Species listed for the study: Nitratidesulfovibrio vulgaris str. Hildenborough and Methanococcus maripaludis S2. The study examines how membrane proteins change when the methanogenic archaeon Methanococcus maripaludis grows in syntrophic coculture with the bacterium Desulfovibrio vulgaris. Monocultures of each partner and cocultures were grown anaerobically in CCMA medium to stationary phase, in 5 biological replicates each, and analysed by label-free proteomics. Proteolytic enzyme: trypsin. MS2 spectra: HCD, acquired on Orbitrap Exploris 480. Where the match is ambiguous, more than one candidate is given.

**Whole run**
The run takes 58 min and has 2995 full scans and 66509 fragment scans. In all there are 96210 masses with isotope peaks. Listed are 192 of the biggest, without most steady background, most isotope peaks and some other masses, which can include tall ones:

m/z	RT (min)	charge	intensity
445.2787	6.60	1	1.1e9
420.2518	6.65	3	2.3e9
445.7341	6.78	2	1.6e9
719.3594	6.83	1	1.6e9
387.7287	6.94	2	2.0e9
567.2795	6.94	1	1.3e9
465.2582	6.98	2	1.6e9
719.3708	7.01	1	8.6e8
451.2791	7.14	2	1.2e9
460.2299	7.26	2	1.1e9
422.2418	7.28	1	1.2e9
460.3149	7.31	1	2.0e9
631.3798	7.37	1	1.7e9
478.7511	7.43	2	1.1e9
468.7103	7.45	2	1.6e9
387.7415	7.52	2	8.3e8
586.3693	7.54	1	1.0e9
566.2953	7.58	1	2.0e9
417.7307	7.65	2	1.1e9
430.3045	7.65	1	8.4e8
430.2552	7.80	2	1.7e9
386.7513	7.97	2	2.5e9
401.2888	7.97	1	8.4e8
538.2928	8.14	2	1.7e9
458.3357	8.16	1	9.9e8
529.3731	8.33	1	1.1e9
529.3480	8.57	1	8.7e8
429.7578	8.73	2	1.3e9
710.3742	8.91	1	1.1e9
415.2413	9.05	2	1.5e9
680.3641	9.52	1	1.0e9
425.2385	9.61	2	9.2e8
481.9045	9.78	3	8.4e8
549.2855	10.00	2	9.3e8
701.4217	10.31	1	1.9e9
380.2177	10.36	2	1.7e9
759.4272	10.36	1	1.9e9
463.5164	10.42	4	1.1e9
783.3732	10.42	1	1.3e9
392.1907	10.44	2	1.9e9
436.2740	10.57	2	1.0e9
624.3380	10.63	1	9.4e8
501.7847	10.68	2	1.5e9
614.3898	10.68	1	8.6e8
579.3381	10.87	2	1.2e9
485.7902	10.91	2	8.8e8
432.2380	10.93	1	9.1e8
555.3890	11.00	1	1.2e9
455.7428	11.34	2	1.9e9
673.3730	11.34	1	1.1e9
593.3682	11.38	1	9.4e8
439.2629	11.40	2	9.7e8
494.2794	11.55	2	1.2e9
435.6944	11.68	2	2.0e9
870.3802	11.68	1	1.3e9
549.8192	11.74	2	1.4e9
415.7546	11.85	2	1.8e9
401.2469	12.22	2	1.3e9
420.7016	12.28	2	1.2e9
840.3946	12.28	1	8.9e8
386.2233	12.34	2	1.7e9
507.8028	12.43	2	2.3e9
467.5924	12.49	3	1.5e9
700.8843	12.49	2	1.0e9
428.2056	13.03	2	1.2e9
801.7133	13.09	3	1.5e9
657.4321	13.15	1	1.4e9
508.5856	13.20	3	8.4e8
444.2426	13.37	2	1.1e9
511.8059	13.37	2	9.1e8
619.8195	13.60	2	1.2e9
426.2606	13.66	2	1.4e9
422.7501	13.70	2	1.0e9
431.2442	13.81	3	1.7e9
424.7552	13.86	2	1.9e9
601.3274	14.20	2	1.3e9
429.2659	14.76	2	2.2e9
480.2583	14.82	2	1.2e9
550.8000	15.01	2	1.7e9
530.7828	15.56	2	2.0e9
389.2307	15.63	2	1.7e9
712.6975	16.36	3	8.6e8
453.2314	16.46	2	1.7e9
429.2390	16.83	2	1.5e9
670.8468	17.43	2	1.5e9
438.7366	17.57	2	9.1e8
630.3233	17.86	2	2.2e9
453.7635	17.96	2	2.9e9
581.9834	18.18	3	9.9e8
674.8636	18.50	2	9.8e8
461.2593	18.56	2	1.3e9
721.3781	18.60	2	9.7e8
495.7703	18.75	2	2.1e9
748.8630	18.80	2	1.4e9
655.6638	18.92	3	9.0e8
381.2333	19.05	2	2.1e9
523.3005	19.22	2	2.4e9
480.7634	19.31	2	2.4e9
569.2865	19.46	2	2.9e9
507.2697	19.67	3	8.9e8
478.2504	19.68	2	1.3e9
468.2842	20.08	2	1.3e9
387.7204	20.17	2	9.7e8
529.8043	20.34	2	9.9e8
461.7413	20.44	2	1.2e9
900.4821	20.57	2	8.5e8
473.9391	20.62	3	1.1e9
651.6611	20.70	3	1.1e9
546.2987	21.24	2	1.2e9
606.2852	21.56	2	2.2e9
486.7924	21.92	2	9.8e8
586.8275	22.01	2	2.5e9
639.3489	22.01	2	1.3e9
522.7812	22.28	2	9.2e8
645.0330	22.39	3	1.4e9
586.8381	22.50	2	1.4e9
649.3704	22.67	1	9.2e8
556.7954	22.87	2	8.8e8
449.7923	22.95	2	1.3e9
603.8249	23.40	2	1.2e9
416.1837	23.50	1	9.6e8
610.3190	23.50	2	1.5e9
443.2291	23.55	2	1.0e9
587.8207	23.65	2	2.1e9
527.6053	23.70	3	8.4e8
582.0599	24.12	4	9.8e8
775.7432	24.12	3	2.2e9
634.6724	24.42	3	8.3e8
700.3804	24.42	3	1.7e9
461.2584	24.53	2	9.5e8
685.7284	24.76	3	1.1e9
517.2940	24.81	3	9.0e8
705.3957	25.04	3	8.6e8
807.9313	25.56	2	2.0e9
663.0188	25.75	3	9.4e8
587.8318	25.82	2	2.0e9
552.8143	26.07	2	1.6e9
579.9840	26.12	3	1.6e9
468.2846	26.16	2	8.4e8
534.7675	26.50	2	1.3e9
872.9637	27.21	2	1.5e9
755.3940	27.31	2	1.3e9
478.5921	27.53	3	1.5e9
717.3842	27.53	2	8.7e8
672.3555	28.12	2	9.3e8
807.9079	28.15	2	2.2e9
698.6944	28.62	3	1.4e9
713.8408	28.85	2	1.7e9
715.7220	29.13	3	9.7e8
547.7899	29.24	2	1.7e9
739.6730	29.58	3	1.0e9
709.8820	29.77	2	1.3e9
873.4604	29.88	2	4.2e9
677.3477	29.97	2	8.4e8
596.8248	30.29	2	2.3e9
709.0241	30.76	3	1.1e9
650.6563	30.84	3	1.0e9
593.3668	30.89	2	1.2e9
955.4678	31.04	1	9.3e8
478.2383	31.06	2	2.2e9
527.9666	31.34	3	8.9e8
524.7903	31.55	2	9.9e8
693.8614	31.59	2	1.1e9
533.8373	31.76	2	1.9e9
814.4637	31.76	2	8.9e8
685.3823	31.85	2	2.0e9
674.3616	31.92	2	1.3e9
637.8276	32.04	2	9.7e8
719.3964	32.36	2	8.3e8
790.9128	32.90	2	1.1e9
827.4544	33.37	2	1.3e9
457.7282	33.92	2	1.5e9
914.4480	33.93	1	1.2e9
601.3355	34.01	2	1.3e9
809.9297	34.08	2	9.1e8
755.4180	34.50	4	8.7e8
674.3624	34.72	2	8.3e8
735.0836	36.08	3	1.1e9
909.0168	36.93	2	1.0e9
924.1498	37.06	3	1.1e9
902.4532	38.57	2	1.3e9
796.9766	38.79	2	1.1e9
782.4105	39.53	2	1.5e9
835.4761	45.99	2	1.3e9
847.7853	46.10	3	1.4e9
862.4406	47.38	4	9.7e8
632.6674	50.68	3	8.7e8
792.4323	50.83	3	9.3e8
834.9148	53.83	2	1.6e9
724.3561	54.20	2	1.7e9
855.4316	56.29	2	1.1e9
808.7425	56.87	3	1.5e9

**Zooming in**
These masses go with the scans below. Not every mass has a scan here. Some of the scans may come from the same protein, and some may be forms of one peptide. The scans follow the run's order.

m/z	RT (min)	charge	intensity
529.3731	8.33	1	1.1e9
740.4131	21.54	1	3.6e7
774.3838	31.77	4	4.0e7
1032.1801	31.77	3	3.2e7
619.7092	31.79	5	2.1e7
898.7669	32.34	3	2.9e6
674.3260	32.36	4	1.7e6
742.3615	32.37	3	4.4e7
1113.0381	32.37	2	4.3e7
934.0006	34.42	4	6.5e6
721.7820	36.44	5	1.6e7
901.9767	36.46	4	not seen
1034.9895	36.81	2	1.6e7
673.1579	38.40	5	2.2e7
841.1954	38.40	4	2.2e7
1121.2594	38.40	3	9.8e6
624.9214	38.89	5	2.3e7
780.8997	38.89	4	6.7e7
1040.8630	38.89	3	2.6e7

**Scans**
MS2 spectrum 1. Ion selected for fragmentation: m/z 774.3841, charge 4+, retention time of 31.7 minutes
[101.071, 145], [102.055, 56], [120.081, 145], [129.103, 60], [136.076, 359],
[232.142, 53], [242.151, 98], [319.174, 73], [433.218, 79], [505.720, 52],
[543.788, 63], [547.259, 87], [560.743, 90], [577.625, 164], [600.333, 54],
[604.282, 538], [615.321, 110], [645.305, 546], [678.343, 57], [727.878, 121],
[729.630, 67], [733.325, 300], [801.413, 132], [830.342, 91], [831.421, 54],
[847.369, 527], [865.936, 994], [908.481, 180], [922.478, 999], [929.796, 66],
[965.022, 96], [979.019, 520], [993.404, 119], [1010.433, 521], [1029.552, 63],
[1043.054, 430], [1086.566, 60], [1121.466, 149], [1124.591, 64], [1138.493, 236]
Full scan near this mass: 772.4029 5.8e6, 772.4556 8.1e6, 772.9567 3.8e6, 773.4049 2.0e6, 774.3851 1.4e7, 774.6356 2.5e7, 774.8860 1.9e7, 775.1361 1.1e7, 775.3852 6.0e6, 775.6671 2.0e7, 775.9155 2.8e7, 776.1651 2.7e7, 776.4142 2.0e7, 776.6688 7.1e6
Matched peaks: 232.142: y2+; 319.174: y3+; 433.218: y4+; 547.259: y5+; 604.282: y6+; 733.325: y7+; 847.369: y8+; 1010.433: y9+; 505.720: y9++; 1138.493: y10+; 645.305: b5+; 678.343: b11++; 727.878: b12++; 801.413: b13++; 865.936: b14++; 577.625: b14+++; 922.478: b15++; 615.321: b15+++; 979.019: b16++; 1043.054: b17++; 1124.591: b18++; 830.342: y8-NH3+; 993.404: y9-NH3+; 1121.466: y10-NH3+; 560.743: y10-H2O++; 242.151: int(LQ); 101.071: immonium Q; 102.055: immonium E; 120.081: immonium F; 136.076: immonium Y
Rank 1: MLREDPKRAEEVFELLQYNEGNNSGR 99%
From: Pre-heme d1 synthase (DVU_0857, Q72DS2, Nitratidesulfovibrio vulgaris)

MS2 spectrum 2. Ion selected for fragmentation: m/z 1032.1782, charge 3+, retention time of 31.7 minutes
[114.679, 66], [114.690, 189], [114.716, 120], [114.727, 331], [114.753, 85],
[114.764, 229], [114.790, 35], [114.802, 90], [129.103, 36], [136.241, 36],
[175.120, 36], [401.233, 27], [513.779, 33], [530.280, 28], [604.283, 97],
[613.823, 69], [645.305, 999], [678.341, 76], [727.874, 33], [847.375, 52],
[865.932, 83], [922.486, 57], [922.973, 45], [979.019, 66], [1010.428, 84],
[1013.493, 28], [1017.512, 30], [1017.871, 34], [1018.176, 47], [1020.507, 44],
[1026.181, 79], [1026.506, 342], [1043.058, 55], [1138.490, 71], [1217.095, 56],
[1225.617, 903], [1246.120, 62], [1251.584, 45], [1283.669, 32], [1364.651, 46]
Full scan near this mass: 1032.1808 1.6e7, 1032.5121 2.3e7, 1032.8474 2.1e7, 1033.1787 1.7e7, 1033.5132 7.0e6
The same neutral mass as scan 1, at another charge and at about the same time. Shared peaks include scan 1's b14++, b15++, b16++, b17++, y6+, y8+, y9+ and y10+.
Matched peaks: 175.120: y1+; 604.283: y6+; 847.375: y8+; 1010.428: y9+; 1138.490: y10+; 1251.584: y11+; 1364.651: y12+; 1225.617: y21++; 401.233: b3+; 530.280: b4+; 645.305: b5+; 513.779: b8++; 613.823: b10++; 678.341: b11++; 727.874: b12++; 865.932: b14++; 922.486: b15++; 979.019: b16++; 1043.058: b17++; 1246.120: b20++; 1217.095: y21-NH3++; 1026.181: precursor-H2O+++; 1026.506: precursor-NH3+++
Rank 1: MLREDPKRAEEVFELLQYNEGNNSGR 99%
From: Pre-heme d1 synthase (DVU_0857, Q72DS2, Nitratidesulfovibrio vulgaris)

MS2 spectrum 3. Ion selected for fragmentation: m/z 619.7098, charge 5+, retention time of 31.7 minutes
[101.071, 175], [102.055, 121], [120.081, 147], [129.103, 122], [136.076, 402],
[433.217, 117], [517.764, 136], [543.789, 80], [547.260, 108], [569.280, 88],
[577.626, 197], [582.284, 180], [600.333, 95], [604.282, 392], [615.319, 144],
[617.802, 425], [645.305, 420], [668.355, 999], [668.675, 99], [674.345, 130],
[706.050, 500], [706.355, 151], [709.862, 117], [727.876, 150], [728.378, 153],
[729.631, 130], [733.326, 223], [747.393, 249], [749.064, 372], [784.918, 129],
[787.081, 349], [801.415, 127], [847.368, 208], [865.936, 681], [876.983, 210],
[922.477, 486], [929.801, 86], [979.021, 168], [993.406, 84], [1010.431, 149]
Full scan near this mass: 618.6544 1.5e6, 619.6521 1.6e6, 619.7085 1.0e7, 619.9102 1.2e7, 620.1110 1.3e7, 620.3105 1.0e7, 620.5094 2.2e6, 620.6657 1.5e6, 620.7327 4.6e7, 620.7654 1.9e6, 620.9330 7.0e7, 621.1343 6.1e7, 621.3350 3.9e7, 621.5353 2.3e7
Same neutral mass as scan 2, in a different charge state and at about the same time. Shared peaks include that scan's b5+, b12++, b14++, b15++, b16++, y6+, y8+ and y9+.
Matched peaks: 433.217: y4+; 547.260: y5+; 604.282: y6+; 733.326: y7+; 847.368: y8+; 1010.431: y9+; 645.305: b5+; 727.876: b12++; 801.415: b13++; 865.936: b14++; 577.626: b14+++; 922.477: b15++; 615.319: b15+++; 979.021: b16++; 993.406: y9-NH3+; 101.071: immonium Q; 102.055: immonium E; 120.081: immonium F; 136.076: immonium Y; 728.378: b12++ isotope
Rank 1: MLREDPKRAEEVFELLQYNEGNNSGR 90%
From: Pre-heme d1 synthase (DVU_0857, Q72DS2, Nitratidesulfovibrio vulgaris)

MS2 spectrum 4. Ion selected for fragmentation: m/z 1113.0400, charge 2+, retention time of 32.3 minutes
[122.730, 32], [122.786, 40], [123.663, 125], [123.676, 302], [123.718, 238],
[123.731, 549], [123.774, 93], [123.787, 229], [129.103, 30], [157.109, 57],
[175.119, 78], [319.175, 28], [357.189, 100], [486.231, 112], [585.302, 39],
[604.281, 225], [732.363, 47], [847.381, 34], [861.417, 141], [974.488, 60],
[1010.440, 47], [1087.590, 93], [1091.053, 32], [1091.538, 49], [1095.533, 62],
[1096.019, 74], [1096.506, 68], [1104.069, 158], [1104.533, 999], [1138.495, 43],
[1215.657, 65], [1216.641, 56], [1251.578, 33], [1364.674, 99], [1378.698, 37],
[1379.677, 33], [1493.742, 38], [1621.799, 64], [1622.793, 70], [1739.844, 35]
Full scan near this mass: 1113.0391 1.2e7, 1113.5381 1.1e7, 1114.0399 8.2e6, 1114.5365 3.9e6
Compared with scan 1, the neutral mass is about 869.44 Da lighter. The peaks in common include that scan's y3+, y6+, y8+, y9+ and y10+.
Matched peaks: 175.119: y1+; 319.175: y3+; 604.281: y6+; 847.381: y8+; 1010.440: y9+; 1138.495: y10+; 1251.578: y11+; 1364.674: y12+; 1739.844: y15+; 357.189: b3+; 486.231: b4+; 585.302: b5+; 732.363: b6+; 861.417: b7+; 974.488: b8+; 1087.590: b9+; 1215.657: b10+; 1378.698: b11+; 1621.799: b13+; 157.109: y1-H2O+; 1622.793: y14-H2O+; 1104.533: precursor-NH3++
Rank 1: RAEEVFELLQYNEGNNSGR 99%
From: Pre-heme d1 synthase (DVU_0857, Q72DS2, Nitratidesulfovibrio vulgaris)

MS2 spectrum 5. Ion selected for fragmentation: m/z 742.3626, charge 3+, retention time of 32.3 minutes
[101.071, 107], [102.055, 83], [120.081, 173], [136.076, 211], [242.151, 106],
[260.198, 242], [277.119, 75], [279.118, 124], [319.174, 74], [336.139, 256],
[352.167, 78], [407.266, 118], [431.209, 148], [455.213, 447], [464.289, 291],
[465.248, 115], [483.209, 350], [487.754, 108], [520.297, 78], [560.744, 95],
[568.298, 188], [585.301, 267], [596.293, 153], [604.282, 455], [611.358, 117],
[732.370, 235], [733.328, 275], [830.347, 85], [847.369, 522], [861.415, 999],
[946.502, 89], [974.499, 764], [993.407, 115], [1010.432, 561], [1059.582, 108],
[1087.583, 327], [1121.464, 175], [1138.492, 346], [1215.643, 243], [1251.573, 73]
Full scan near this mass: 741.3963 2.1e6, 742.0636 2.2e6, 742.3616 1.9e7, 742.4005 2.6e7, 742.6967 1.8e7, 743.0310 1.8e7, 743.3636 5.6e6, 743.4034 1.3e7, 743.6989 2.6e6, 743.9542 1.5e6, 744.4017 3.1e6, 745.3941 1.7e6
The same neutral mass as scan 4, at another charge and at about the same time. The peaks in common include that scan's b9+, b10+, y3+, y6+, y8+, y9+, y10+ and y11+.
Matched peaks: 319.174: y3+; 604.282: y6+; 733.328: y7+; 847.369: y8+; 1010.432: y9+; 1138.492: y10+; 1251.573: y11+; 585.301: b5+; 732.370: b6+; 861.415: b7+; 431.209: b7++; 974.499: b8+; 487.754: b8++; 1087.583: b9+; 1215.643: b10+; 830.347: y8-NH3+; 993.407: y9-NH3+; 1121.464: y10-NH3+; 560.744: y10-H2O++; 946.502: a8+; 1059.582: a9+; 242.151: int(LQ); 277.119: int(FE); 101.071: immonium Q; 102.055: immonium E; 120.081: immonium F; 136.076: immonium Y
Rank 1: RAEEVFELLQYNEGNNSGR 99%
From: Pre-heme d1 synthase (DVU_0857, Q72DS2, Nitratidesulfovibrio vulgaris)

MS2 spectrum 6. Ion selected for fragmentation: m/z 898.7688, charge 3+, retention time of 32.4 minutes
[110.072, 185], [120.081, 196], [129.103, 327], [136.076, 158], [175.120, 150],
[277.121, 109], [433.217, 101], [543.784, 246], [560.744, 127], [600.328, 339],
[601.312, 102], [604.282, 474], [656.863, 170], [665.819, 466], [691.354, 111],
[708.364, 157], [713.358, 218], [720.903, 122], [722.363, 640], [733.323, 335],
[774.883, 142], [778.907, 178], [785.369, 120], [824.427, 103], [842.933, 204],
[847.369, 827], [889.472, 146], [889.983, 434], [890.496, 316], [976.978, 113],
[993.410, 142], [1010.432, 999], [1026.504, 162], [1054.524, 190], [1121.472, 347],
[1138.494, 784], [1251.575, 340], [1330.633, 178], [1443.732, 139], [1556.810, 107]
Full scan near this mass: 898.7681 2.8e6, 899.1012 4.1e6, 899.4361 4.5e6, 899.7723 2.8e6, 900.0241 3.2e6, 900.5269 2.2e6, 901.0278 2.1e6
Against scan 1, the neutral mass is about 400.22 Da lighter. The peaks in common include scan 1's y4+, y6+, y7+, y8+, y9+ and y10+. Shifted by that mass, divided by the ion's charge: that scan's b14++ to 665.819 (b11++ here), b15++ to 722.363 (b12++ here), b16++ to 778.907 (b13++ here), b17++ to 842.933 (b14++ here).
Matched peaks: 175.120: y1+; 433.217: y4+; 604.282: y6+; 733.323: y7+; 847.369: y8+; 1010.432: y9+; 1138.494: y10+; 1251.575: y11+; 1054.524: b9+; 1330.633: b11+; 665.819: b11++; 1443.732: b12+; 722.363: b12++; 1556.810: b13+; 778.907: b13++; 842.933: b14++; 993.410: y9-NH3+; 1121.472: y10-NH3+; 560.744: y10-H2O++; 713.358: b12-H2O++; 277.121: int(FE); 120.081: immonium F; 136.076: immonium Y
Rank 1: EDPKRAEEVFELLQYNEGNNSGR 90%
From: Pre-heme d1 synthase (DVU_0857, Q72DS2, Nitratidesulfovibrio vulgaris)

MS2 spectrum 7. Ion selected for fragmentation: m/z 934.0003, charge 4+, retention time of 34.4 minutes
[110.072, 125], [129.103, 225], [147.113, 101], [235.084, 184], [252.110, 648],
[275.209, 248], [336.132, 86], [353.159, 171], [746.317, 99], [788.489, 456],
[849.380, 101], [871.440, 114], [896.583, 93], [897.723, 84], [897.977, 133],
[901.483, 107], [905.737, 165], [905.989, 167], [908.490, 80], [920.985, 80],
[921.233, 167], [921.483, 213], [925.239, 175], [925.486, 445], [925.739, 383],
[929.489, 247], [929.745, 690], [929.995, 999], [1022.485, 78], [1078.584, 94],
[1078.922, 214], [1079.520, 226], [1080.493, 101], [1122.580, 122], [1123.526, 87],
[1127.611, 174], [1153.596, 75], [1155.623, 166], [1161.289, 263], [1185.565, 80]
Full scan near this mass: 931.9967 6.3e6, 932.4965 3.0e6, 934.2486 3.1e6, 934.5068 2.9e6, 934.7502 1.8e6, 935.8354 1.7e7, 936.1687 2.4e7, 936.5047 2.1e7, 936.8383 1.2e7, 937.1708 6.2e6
Matched peaks: 147.113: y1+; 275.209: y2+; 896.583: y7+; 788.489: y13++; 1078.584: y27+++; 1127.611: y28+++; 1161.289: y29+++; 252.110: b2+; 353.159: b3+; 871.440: b15++; 1079.520: b18++; 1153.596: b29+++; 129.103: y1-H2O+; 235.084: b2-NH3+; 336.132: b3-NH3+; 929.489: precursor-H2O++++; 929.745: precursor-NH3++++; 110.072: immonium H; 929.995: precursor-NH3++++ isotope; 1078.922: y27+++ isotope
Rank 1: NHTFGNVLERPFSEIWDDPNIELLHKLKDKK 90%
From: Pre-heme d1 synthase (DVU_0857, Q72DS2, Nitratidesulfovibrio vulgaris)

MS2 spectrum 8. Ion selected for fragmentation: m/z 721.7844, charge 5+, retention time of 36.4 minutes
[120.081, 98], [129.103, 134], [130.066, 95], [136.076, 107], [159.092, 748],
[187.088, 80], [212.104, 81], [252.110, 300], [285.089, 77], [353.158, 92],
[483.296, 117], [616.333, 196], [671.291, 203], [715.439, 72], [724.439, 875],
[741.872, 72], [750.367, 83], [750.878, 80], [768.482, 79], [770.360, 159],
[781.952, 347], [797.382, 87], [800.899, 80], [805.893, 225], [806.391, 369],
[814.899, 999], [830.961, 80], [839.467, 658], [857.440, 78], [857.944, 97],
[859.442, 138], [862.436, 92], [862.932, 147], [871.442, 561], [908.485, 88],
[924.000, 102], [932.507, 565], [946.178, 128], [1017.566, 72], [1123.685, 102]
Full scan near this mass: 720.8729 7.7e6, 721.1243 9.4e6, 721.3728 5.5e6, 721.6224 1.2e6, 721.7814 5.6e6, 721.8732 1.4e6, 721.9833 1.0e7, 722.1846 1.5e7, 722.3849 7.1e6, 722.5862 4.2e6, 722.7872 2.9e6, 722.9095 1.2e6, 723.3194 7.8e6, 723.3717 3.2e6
Against scan 7, this peptide measures about 128.09 Da lighter. The peaks in common include that scan's b2+, b3+ and b15++. Moved by the same mass, divided by the ion's charge: scan 7's y7+ to 768.482 (y6+ here), y13++ to 724.439 (y12++ here).
Matched peaks: 768.482: y6+; 1123.685: y9+; 724.439: y12++; 483.296: y12+++; 781.952: y13++; 839.467: y14++; 932.507: y15++; 252.110: b2+; 353.158: b3+; 671.291: b6+; 770.360: b7+; 814.899: b14++; 871.442: b15++; 129.103: y1-H2O+; 715.439: y12-H2O++; 924.000: y15-NH3++; 805.893: b14-H2O++; 806.391: b14-NH3++; 862.436: b15-H2O++; 862.932: b15-NH3++; 212.104: int(PN); 120.081: immonium F; 159.092: immonium W
Rank 1: NHTFGNVLERPFSEIWDDPNIELLHKLKDK 90%
From: Pre-heme d1 synthase (DVU_0857, Q72DS2, Nitratidesulfovibrio vulgaris)

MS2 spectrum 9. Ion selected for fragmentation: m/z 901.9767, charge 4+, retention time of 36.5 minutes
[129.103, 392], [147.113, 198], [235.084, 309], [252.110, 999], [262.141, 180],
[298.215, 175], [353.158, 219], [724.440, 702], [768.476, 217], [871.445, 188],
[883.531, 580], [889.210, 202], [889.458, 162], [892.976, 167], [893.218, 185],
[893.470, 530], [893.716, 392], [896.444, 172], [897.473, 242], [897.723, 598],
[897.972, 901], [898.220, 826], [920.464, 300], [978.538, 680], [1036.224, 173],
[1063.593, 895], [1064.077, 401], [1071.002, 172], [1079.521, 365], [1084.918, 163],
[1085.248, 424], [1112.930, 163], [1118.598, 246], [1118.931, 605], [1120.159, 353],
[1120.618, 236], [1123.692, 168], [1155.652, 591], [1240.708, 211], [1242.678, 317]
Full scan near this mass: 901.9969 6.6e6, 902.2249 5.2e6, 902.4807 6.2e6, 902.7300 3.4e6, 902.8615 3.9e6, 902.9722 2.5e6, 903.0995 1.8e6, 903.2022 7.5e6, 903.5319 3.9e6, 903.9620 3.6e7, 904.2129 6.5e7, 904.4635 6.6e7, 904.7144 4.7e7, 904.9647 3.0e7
The same neutral mass as scan 8, in a different charge state and at about the same time. Shared peaks include scan 8's b2+, b3+, b15++, y6+, y9+ and y12++.
Matched peaks: 147.113: y1+; 262.141: y2+; 768.476: y6+; 1123.692: y9+; 724.440: y12++; 1084.918: y27+++; 1118.598: y28+++; 252.110: b2+; 353.158: b3+; 871.445: b15++; 1079.521: b18++; 129.103: y1-H2O+; 235.084: b2-NH3+; 1071.002: b18-NH3++; 897.473: precursor-H2O++++; 897.723: precursor-NH3++++; 897.972: precursor-NH3++++ isotope; 898.220: precursor-NH3++++ 2nd isotope; 1085.248: y27+++ isotope; 1118.931: y28+++ isotope
Rank 1: NHTFGNVLERPFSEIWDDPNIELLHKLKDK 90%
From: Pre-heme d1 synthase (DVU_0857, Q72DS2, Nitratidesulfovibrio vulgaris)

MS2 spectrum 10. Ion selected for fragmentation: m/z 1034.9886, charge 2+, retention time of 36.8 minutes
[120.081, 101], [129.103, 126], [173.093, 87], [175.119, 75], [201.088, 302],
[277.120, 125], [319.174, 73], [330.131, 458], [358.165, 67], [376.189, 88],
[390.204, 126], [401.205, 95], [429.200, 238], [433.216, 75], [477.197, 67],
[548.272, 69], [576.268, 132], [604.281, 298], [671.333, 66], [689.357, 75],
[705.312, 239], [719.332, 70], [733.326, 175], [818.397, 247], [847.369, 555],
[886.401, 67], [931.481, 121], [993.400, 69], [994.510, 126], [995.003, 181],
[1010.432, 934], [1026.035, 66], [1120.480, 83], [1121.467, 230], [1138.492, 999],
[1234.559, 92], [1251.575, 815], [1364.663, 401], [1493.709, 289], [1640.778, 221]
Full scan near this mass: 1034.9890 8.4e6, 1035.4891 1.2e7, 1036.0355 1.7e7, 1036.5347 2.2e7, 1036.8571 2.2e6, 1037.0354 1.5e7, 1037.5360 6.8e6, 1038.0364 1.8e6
Against scan 4, the neutral mass is about 156.10 Da lighter. The peaks in common include scan 4's y1+, y3+, y6+, y8+, y9+, y10+, y11+ and y12+. Shifted by that mass: that scan's b3+ to 201.088 (b2+ here), b4+ to 330.131 (b3+ here), b5+ to 429.200 (b4+ here), b6+ to 576.268 (b5+ here), b7+ to 705.312 (b6+ here).
Matched peaks: 175.119: y1+; 319.174: y3+; 433.216: y4+; 604.281: y6+; 733.326: y7+; 847.369: y8+; 1010.432: y9+; 1138.492: y10+; 1251.575: y11+; 1364.663: y12+; 1493.709: y13+; 1640.778: y14+; 201.088: b2+; 330.131: b3+; 429.200: b4+; 576.268: b5+; 705.312: b6+; 818.397: b7+; 931.481: b8+; 993.400: y9-NH3+; 1120.480: y10-H2O+; 1121.467: y10-NH3+; 1234.559: y11-NH3+; 173.093: a2+; 401.205: a4+; 548.272: a5+; 277.120: int(FE); 358.165: int(EEV); 376.189: int(EVF); 390.204: int(FEL); 120.081: immonium F
Rank 1: AEEVFELLQYNEGNNSGR 99%
From: Pre-heme d1 synthase (DVU_0857, Q72DS2, Nitratidesulfovibrio vulgaris)

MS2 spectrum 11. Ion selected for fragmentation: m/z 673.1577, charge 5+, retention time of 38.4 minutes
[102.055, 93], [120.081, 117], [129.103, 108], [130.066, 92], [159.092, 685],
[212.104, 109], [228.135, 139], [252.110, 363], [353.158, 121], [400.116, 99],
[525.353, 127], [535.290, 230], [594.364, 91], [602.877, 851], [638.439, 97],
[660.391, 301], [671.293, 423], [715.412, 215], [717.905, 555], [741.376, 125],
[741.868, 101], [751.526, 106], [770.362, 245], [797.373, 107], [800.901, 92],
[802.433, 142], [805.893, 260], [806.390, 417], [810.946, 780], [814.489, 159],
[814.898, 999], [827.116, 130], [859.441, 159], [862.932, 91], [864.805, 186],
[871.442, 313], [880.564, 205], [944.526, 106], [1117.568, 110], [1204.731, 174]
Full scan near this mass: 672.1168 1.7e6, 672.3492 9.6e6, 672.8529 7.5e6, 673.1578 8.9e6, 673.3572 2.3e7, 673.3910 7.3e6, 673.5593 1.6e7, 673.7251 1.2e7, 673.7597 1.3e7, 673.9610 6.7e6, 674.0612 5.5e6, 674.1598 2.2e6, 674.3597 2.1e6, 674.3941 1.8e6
Relative to scan 9, the neutral mass is about 243.13 Da lighter. The peaks in common include scan 9's b2+, b3+ and b15++. Shifted by that mass, divided by the ion's charge: that scan's y6+ to 525.353 (y4+ here), y9+ to 880.564 (y7+ here), y12++ to 602.877 (y10++ here).
Matched peaks: 525.353: y4+; 638.439: y5+; 751.526: y6+; 880.564: y7+; 602.877: y10++; 660.391: y11++; 717.905: y12++; 810.946: y13++; 827.116: y20+++; 864.805: y21+++; 252.110: b2+; 353.158: b3+; 671.293: b6+; 770.362: b7+; 814.898: b14++; 871.442: b15++; 129.103: y1-H2O+; 594.364: y10-NH3++; 802.433: y13-NH3++; 741.376: b13-H2O++; 741.868: b13-NH3++; 805.893: b14-H2O++; 806.390: b14-NH3++; 862.932: b15-NH3++; 212.104: int(PN); 228.135: int(NI); 102.055: immonium E; 120.081: immonium F; 159.092: immonium W
Rank 1: NHTFGNVLERPFSEIWDDPNIELLHKLK 99%
From: Pre-heme d1 synthase (DVU_0857, Q72DS2, Nitratidesulfovibrio vulgaris)

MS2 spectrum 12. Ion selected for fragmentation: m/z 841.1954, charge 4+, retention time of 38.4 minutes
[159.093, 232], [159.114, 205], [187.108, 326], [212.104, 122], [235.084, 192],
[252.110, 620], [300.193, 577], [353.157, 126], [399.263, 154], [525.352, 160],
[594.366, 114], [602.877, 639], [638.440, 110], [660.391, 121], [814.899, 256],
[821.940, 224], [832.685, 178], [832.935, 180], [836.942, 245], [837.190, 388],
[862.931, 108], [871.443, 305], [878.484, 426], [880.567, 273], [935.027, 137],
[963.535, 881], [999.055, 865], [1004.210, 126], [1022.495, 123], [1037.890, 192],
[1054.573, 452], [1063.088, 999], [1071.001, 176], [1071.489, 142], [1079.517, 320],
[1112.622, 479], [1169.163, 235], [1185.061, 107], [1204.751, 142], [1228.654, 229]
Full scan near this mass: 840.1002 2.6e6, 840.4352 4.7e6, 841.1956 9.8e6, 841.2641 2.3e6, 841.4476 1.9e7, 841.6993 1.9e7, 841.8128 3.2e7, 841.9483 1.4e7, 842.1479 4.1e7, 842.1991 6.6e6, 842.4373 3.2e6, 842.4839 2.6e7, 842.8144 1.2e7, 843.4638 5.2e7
Same neutral mass as scan 11, at another charge and at about the same time. Shared peaks include scan 11's b3+, b14++, b15++, y4+, y5+, y7+, y10++ and y11++.
Matched peaks: 525.352: y4+; 638.440: y5+; 880.567: y7+; 1204.751: y10+; 602.877: y10++; 660.391: y11++; 252.110: b2+; 353.157: b3+; 814.899: b14++; 871.443: b15++; 1079.517: b18++; 1185.061: b20++; 594.366: y10-NH3++; 235.084: b2-NH3+; 862.931: b15-NH3++; 1071.001: b18-NH3++; 836.942: precursor-NH3++++; 159.093: immonium W; 837.190: precursor-NH3++++ isotope
Rank 1: NHTFGNVLERPFSEIWDDPNIELLHKLK 90%
From: Pre-heme d1 synthase (DVU_0857, Q72DS2, Nitratidesulfovibrio vulgaris)

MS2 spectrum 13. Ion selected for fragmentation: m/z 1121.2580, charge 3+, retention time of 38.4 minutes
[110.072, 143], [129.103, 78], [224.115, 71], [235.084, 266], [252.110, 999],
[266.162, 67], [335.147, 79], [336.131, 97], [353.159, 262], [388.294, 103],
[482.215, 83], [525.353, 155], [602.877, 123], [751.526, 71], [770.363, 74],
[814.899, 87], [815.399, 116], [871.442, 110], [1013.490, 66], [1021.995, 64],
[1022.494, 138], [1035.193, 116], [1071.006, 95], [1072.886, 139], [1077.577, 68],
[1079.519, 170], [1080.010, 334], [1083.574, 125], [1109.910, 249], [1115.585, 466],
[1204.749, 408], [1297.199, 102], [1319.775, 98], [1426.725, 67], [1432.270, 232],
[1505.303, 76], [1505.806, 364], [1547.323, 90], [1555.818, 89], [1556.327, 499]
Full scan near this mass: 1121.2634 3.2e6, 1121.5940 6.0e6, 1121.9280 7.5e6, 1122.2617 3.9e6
The same neutral mass as scan 11, at another charge and at about the same time. Recurring here: that scan's b2+, b3+, b7+, b14++, b15++, y4+, y6+ and y10++.
Matched peaks: 388.294: y3+; 525.353: y4+; 751.526: y6+; 1204.749: y10+; 602.877: y10++; 1319.775: y11+; 1505.303: y25++; 1555.818: y26++; 252.110: b2+; 353.159: b3+; 770.363: b7+; 814.899: b14++; 871.442: b15++; 1021.995: b17++; 129.103: y1-H2O+; 1547.323: y26-NH3++; 235.084: b2-NH3+; 335.147: b3-H2O+; 336.131: b3-NH3+; 482.215: b4-H2O+; 1013.490: b17-NH3++; 224.115: a2+; 1115.585: precursor-NH3+++; 266.162: int(HK); 110.072: immonium H; 815.399: b14++ isotope; 1022.494: b17++ isotope
Rank 1: NHTFGNVLERPFSEIWDDPNIELLHKLK 90%
From: Pre-heme d1 synthase (DVU_0857, Q72DS2, Nitratidesulfovibrio vulgaris)

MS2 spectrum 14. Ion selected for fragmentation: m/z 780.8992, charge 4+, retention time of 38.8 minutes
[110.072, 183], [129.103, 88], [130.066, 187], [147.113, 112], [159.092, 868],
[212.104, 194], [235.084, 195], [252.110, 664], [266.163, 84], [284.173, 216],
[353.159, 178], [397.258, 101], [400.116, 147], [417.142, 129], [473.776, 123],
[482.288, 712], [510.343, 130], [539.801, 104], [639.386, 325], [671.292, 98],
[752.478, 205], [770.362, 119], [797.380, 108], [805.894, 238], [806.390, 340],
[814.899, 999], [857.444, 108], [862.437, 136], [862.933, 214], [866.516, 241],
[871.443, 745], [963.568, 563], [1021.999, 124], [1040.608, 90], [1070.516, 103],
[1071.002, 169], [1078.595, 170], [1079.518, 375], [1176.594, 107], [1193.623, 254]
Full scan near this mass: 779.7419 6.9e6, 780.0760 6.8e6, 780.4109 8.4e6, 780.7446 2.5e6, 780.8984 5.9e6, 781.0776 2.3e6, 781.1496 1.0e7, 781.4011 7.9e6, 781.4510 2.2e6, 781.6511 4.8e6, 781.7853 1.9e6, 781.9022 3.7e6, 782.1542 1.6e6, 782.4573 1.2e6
Relative to scan 11, the neutral mass is about 241.18 Da lighter. The peaks in common include that scan's b2+, b3+, b6+, b7+, b14++ and b15++. Moved by the same mass, divided by the ion's charge: that scan's y4+ to 284.173 (y2+ here), y5+ to 397.258 (y3+ here), y6+ to 510.343 (y4+ here), y7+ to 639.386 (y5+ here), y10++ to 482.288 (y8++ here).
Matched peaks: 147.113: y1+; 284.173: y2+; 397.258: y3+; 510.343: y4+; 639.386: y5+; 752.478: y6+; 866.516: y7+; 963.568: y8+; 482.288: y8++; 1078.595: y9+; 539.801: y9++; 1193.623: y10+; 252.110: b2+; 353.159: b3+; 671.292: b6+; 770.362: b7+; 814.899: b14++; 871.443: b15++; 1021.999: b17++; 1079.518: b18++; 129.103: y1-H2O+; 266.163: y2-H2O+; 473.776: y8-NH3++; 1176.594: y10-NH3+; 235.084: b2-NH3+; 805.894: b14-H2O++; 806.390: b14-NH3++; 862.437: b15-H2O++; 862.933: b15-NH3++; 1071.002: b18-NH3++; 212.104: int(PN); 417.142: int(WDD); 110.072: immonium H; 159.092: immonium W
Rank 1: NHTFGNVLERPFSEIWDDPNIELLHK 99%
From: Pre-heme d1 synthase (DVU_0857, Q72DS2, Nitratidesulfovibrio vulgaris)

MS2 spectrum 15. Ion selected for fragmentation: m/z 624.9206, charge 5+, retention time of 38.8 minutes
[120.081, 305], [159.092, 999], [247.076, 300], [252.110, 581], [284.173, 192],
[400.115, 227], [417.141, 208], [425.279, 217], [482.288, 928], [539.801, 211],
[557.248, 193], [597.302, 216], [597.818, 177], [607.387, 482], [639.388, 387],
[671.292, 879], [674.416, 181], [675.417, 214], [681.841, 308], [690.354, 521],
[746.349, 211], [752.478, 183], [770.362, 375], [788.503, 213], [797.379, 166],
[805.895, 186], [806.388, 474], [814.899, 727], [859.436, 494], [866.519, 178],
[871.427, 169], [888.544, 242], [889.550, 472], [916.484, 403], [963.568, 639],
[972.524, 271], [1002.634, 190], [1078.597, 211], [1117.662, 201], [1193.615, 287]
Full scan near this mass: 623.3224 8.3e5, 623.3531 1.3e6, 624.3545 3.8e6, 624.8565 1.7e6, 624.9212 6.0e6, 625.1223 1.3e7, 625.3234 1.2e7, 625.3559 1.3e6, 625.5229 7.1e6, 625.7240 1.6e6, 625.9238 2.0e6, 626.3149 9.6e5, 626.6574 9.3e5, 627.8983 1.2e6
The same neutral mass as scan 14, in a different charge state and at about the same time. The peaks in common include that scan's y5+, y6+, y7+, y8+, y8++, y9+, y9++ and y10+.
Matched peaks: 284.173: y2+; 639.388: y5+; 752.478: y6+; 866.519: y7+; 963.568: y8+; 482.288: y8++; 1078.597: y9+; 539.801: y9++; 1193.615: y10+; 690.354: y11++; 252.110: b2+; 557.248: b5+; 671.292: b6+; 770.362: b7+; 814.899: b14++; 681.841: y11-NH3++; 805.895: b14-H2O++; 806.388: b14-NH3++; 417.141: int(WDD); 120.081: immonium F; 159.092: immonium W
Rank 1: NHTFGNVLERPFSEIWDDPNIELLHK 99%
From: Pre-heme d1 synthase (DVU_0857, Q72DS2, Nitratidesulfovibrio vulgaris)

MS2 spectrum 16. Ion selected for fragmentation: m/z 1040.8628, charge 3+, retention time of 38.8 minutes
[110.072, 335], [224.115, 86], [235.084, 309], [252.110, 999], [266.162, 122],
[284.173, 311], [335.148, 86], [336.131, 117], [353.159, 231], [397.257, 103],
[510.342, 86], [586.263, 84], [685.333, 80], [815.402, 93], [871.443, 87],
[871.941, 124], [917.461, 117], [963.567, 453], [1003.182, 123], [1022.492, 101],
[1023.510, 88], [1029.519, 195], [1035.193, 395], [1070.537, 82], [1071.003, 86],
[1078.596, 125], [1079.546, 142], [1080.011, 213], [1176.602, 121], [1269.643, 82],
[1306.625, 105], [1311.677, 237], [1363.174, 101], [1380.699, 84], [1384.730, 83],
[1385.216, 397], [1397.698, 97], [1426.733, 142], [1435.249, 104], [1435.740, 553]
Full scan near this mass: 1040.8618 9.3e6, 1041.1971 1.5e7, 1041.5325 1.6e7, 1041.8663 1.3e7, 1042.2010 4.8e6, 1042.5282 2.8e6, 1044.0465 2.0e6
Same neutral mass as scan 15, at another charge and at about the same time. Shared peaks include scan 15's b2+, y2+, y8+ and y9+.
Matched peaks: 284.173: y2+; 397.257: y3+; 510.342: y4+; 963.567: y8+; 1078.596: y9+; 1435.249: y24++; 252.110: b2+; 353.159: b3+; 871.443: b15++; 266.162: y2-H2O+; 1176.602: y10-NH3+; 1426.733: y24-NH3++; 235.084: b2-NH3+; 335.148: b3-H2O+; 336.131: b3-NH3+; 1071.003: b18-NH3++; 224.115: a2+; 1035.193: precursor-NH3+++; 110.072: immonium H; 871.941: b15++ isotope
Rank 1: NHTFGNVLERPFSEIWDDPNIELLHK 90%
From: Pre-heme d1 synthase (DVU_0857, Q72DS2, Nitratidesulfovibrio vulgaris)

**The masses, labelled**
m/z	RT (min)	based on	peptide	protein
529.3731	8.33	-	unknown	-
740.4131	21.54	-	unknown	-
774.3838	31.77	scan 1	MLREDPKRAEEVFELLQYNEGNNSGR	Pre-heme d1 synthase (Q72DS2)
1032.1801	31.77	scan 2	MLREDPKRAEEVFELLQYNEGNNSGR	Pre-heme d1 synthase (Q72DS2)
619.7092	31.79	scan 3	MLREDPKRAEEVFELLQYNEGNNSGR	Pre-heme d1 synthase (Q72DS2)
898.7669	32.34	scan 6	EDPKRAEEVFELLQYNEGNNSGR	Pre-heme d1 synthase (Q72DS2)
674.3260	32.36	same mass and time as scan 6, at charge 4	EDPKRAEEVFELLQYNEGNNSGR	Pre-heme d1 synthase (Q72DS2)
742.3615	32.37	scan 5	RAEEVFELLQYNEGNNSGR	Pre-heme d1 synthase (Q72DS2)
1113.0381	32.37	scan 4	RAEEVFELLQYNEGNNSGR	Pre-heme d1 synthase (Q72DS2)
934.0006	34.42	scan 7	NHTFGNVLERPFSEIWDDPNIELLHKLKDKK	Pre-heme d1 synthase (Q72DS2)
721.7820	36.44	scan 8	NHTFGNVLERPFSEIWDDPNIELLHKLKDK	Pre-heme d1 synthase (Q72DS2)
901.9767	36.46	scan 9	NHTFGNVLERPFSEIWDDPNIELLHKLKDK	Pre-heme d1 synthase (Q72DS2)
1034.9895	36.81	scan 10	AEEVFELLQYNEGNNSGR	Pre-heme d1 synthase (Q72DS2)
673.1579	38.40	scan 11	NHTFGNVLERPFSEIWDDPNIELLHKLK	Pre-heme d1 synthase (Q72DS2)
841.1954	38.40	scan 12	NHTFGNVLERPFSEIWDDPNIELLHKLK	Pre-heme d1 synthase (Q72DS2)
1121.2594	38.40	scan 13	NHTFGNVLERPFSEIWDDPNIELLHKLK	Pre-heme d1 synthase (Q72DS2)
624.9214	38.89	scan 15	NHTFGNVLERPFSEIWDDPNIELLHK	Pre-heme d1 synthase (Q72DS2)
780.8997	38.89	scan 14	NHTFGNVLERPFSEIWDDPNIELLHK	Pre-heme d1 synthase (Q72DS2)
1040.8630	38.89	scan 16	NHTFGNVLERPFSEIWDDPNIELLHK	Pre-heme d1 synthase (Q72DS2)

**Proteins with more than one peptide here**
- Scans 1, 2, 3, 4, 5, 6, 7, 8, 9, 10, 11, 12, 13, 14, 15 and 16: 8 peptides of Pre-heme d1 synthase (DVU_0857, Q72DS2, Nitratidesulfovibrio vulgaris). These scans cover residues 272-297 and 316-346 of its 393 residues.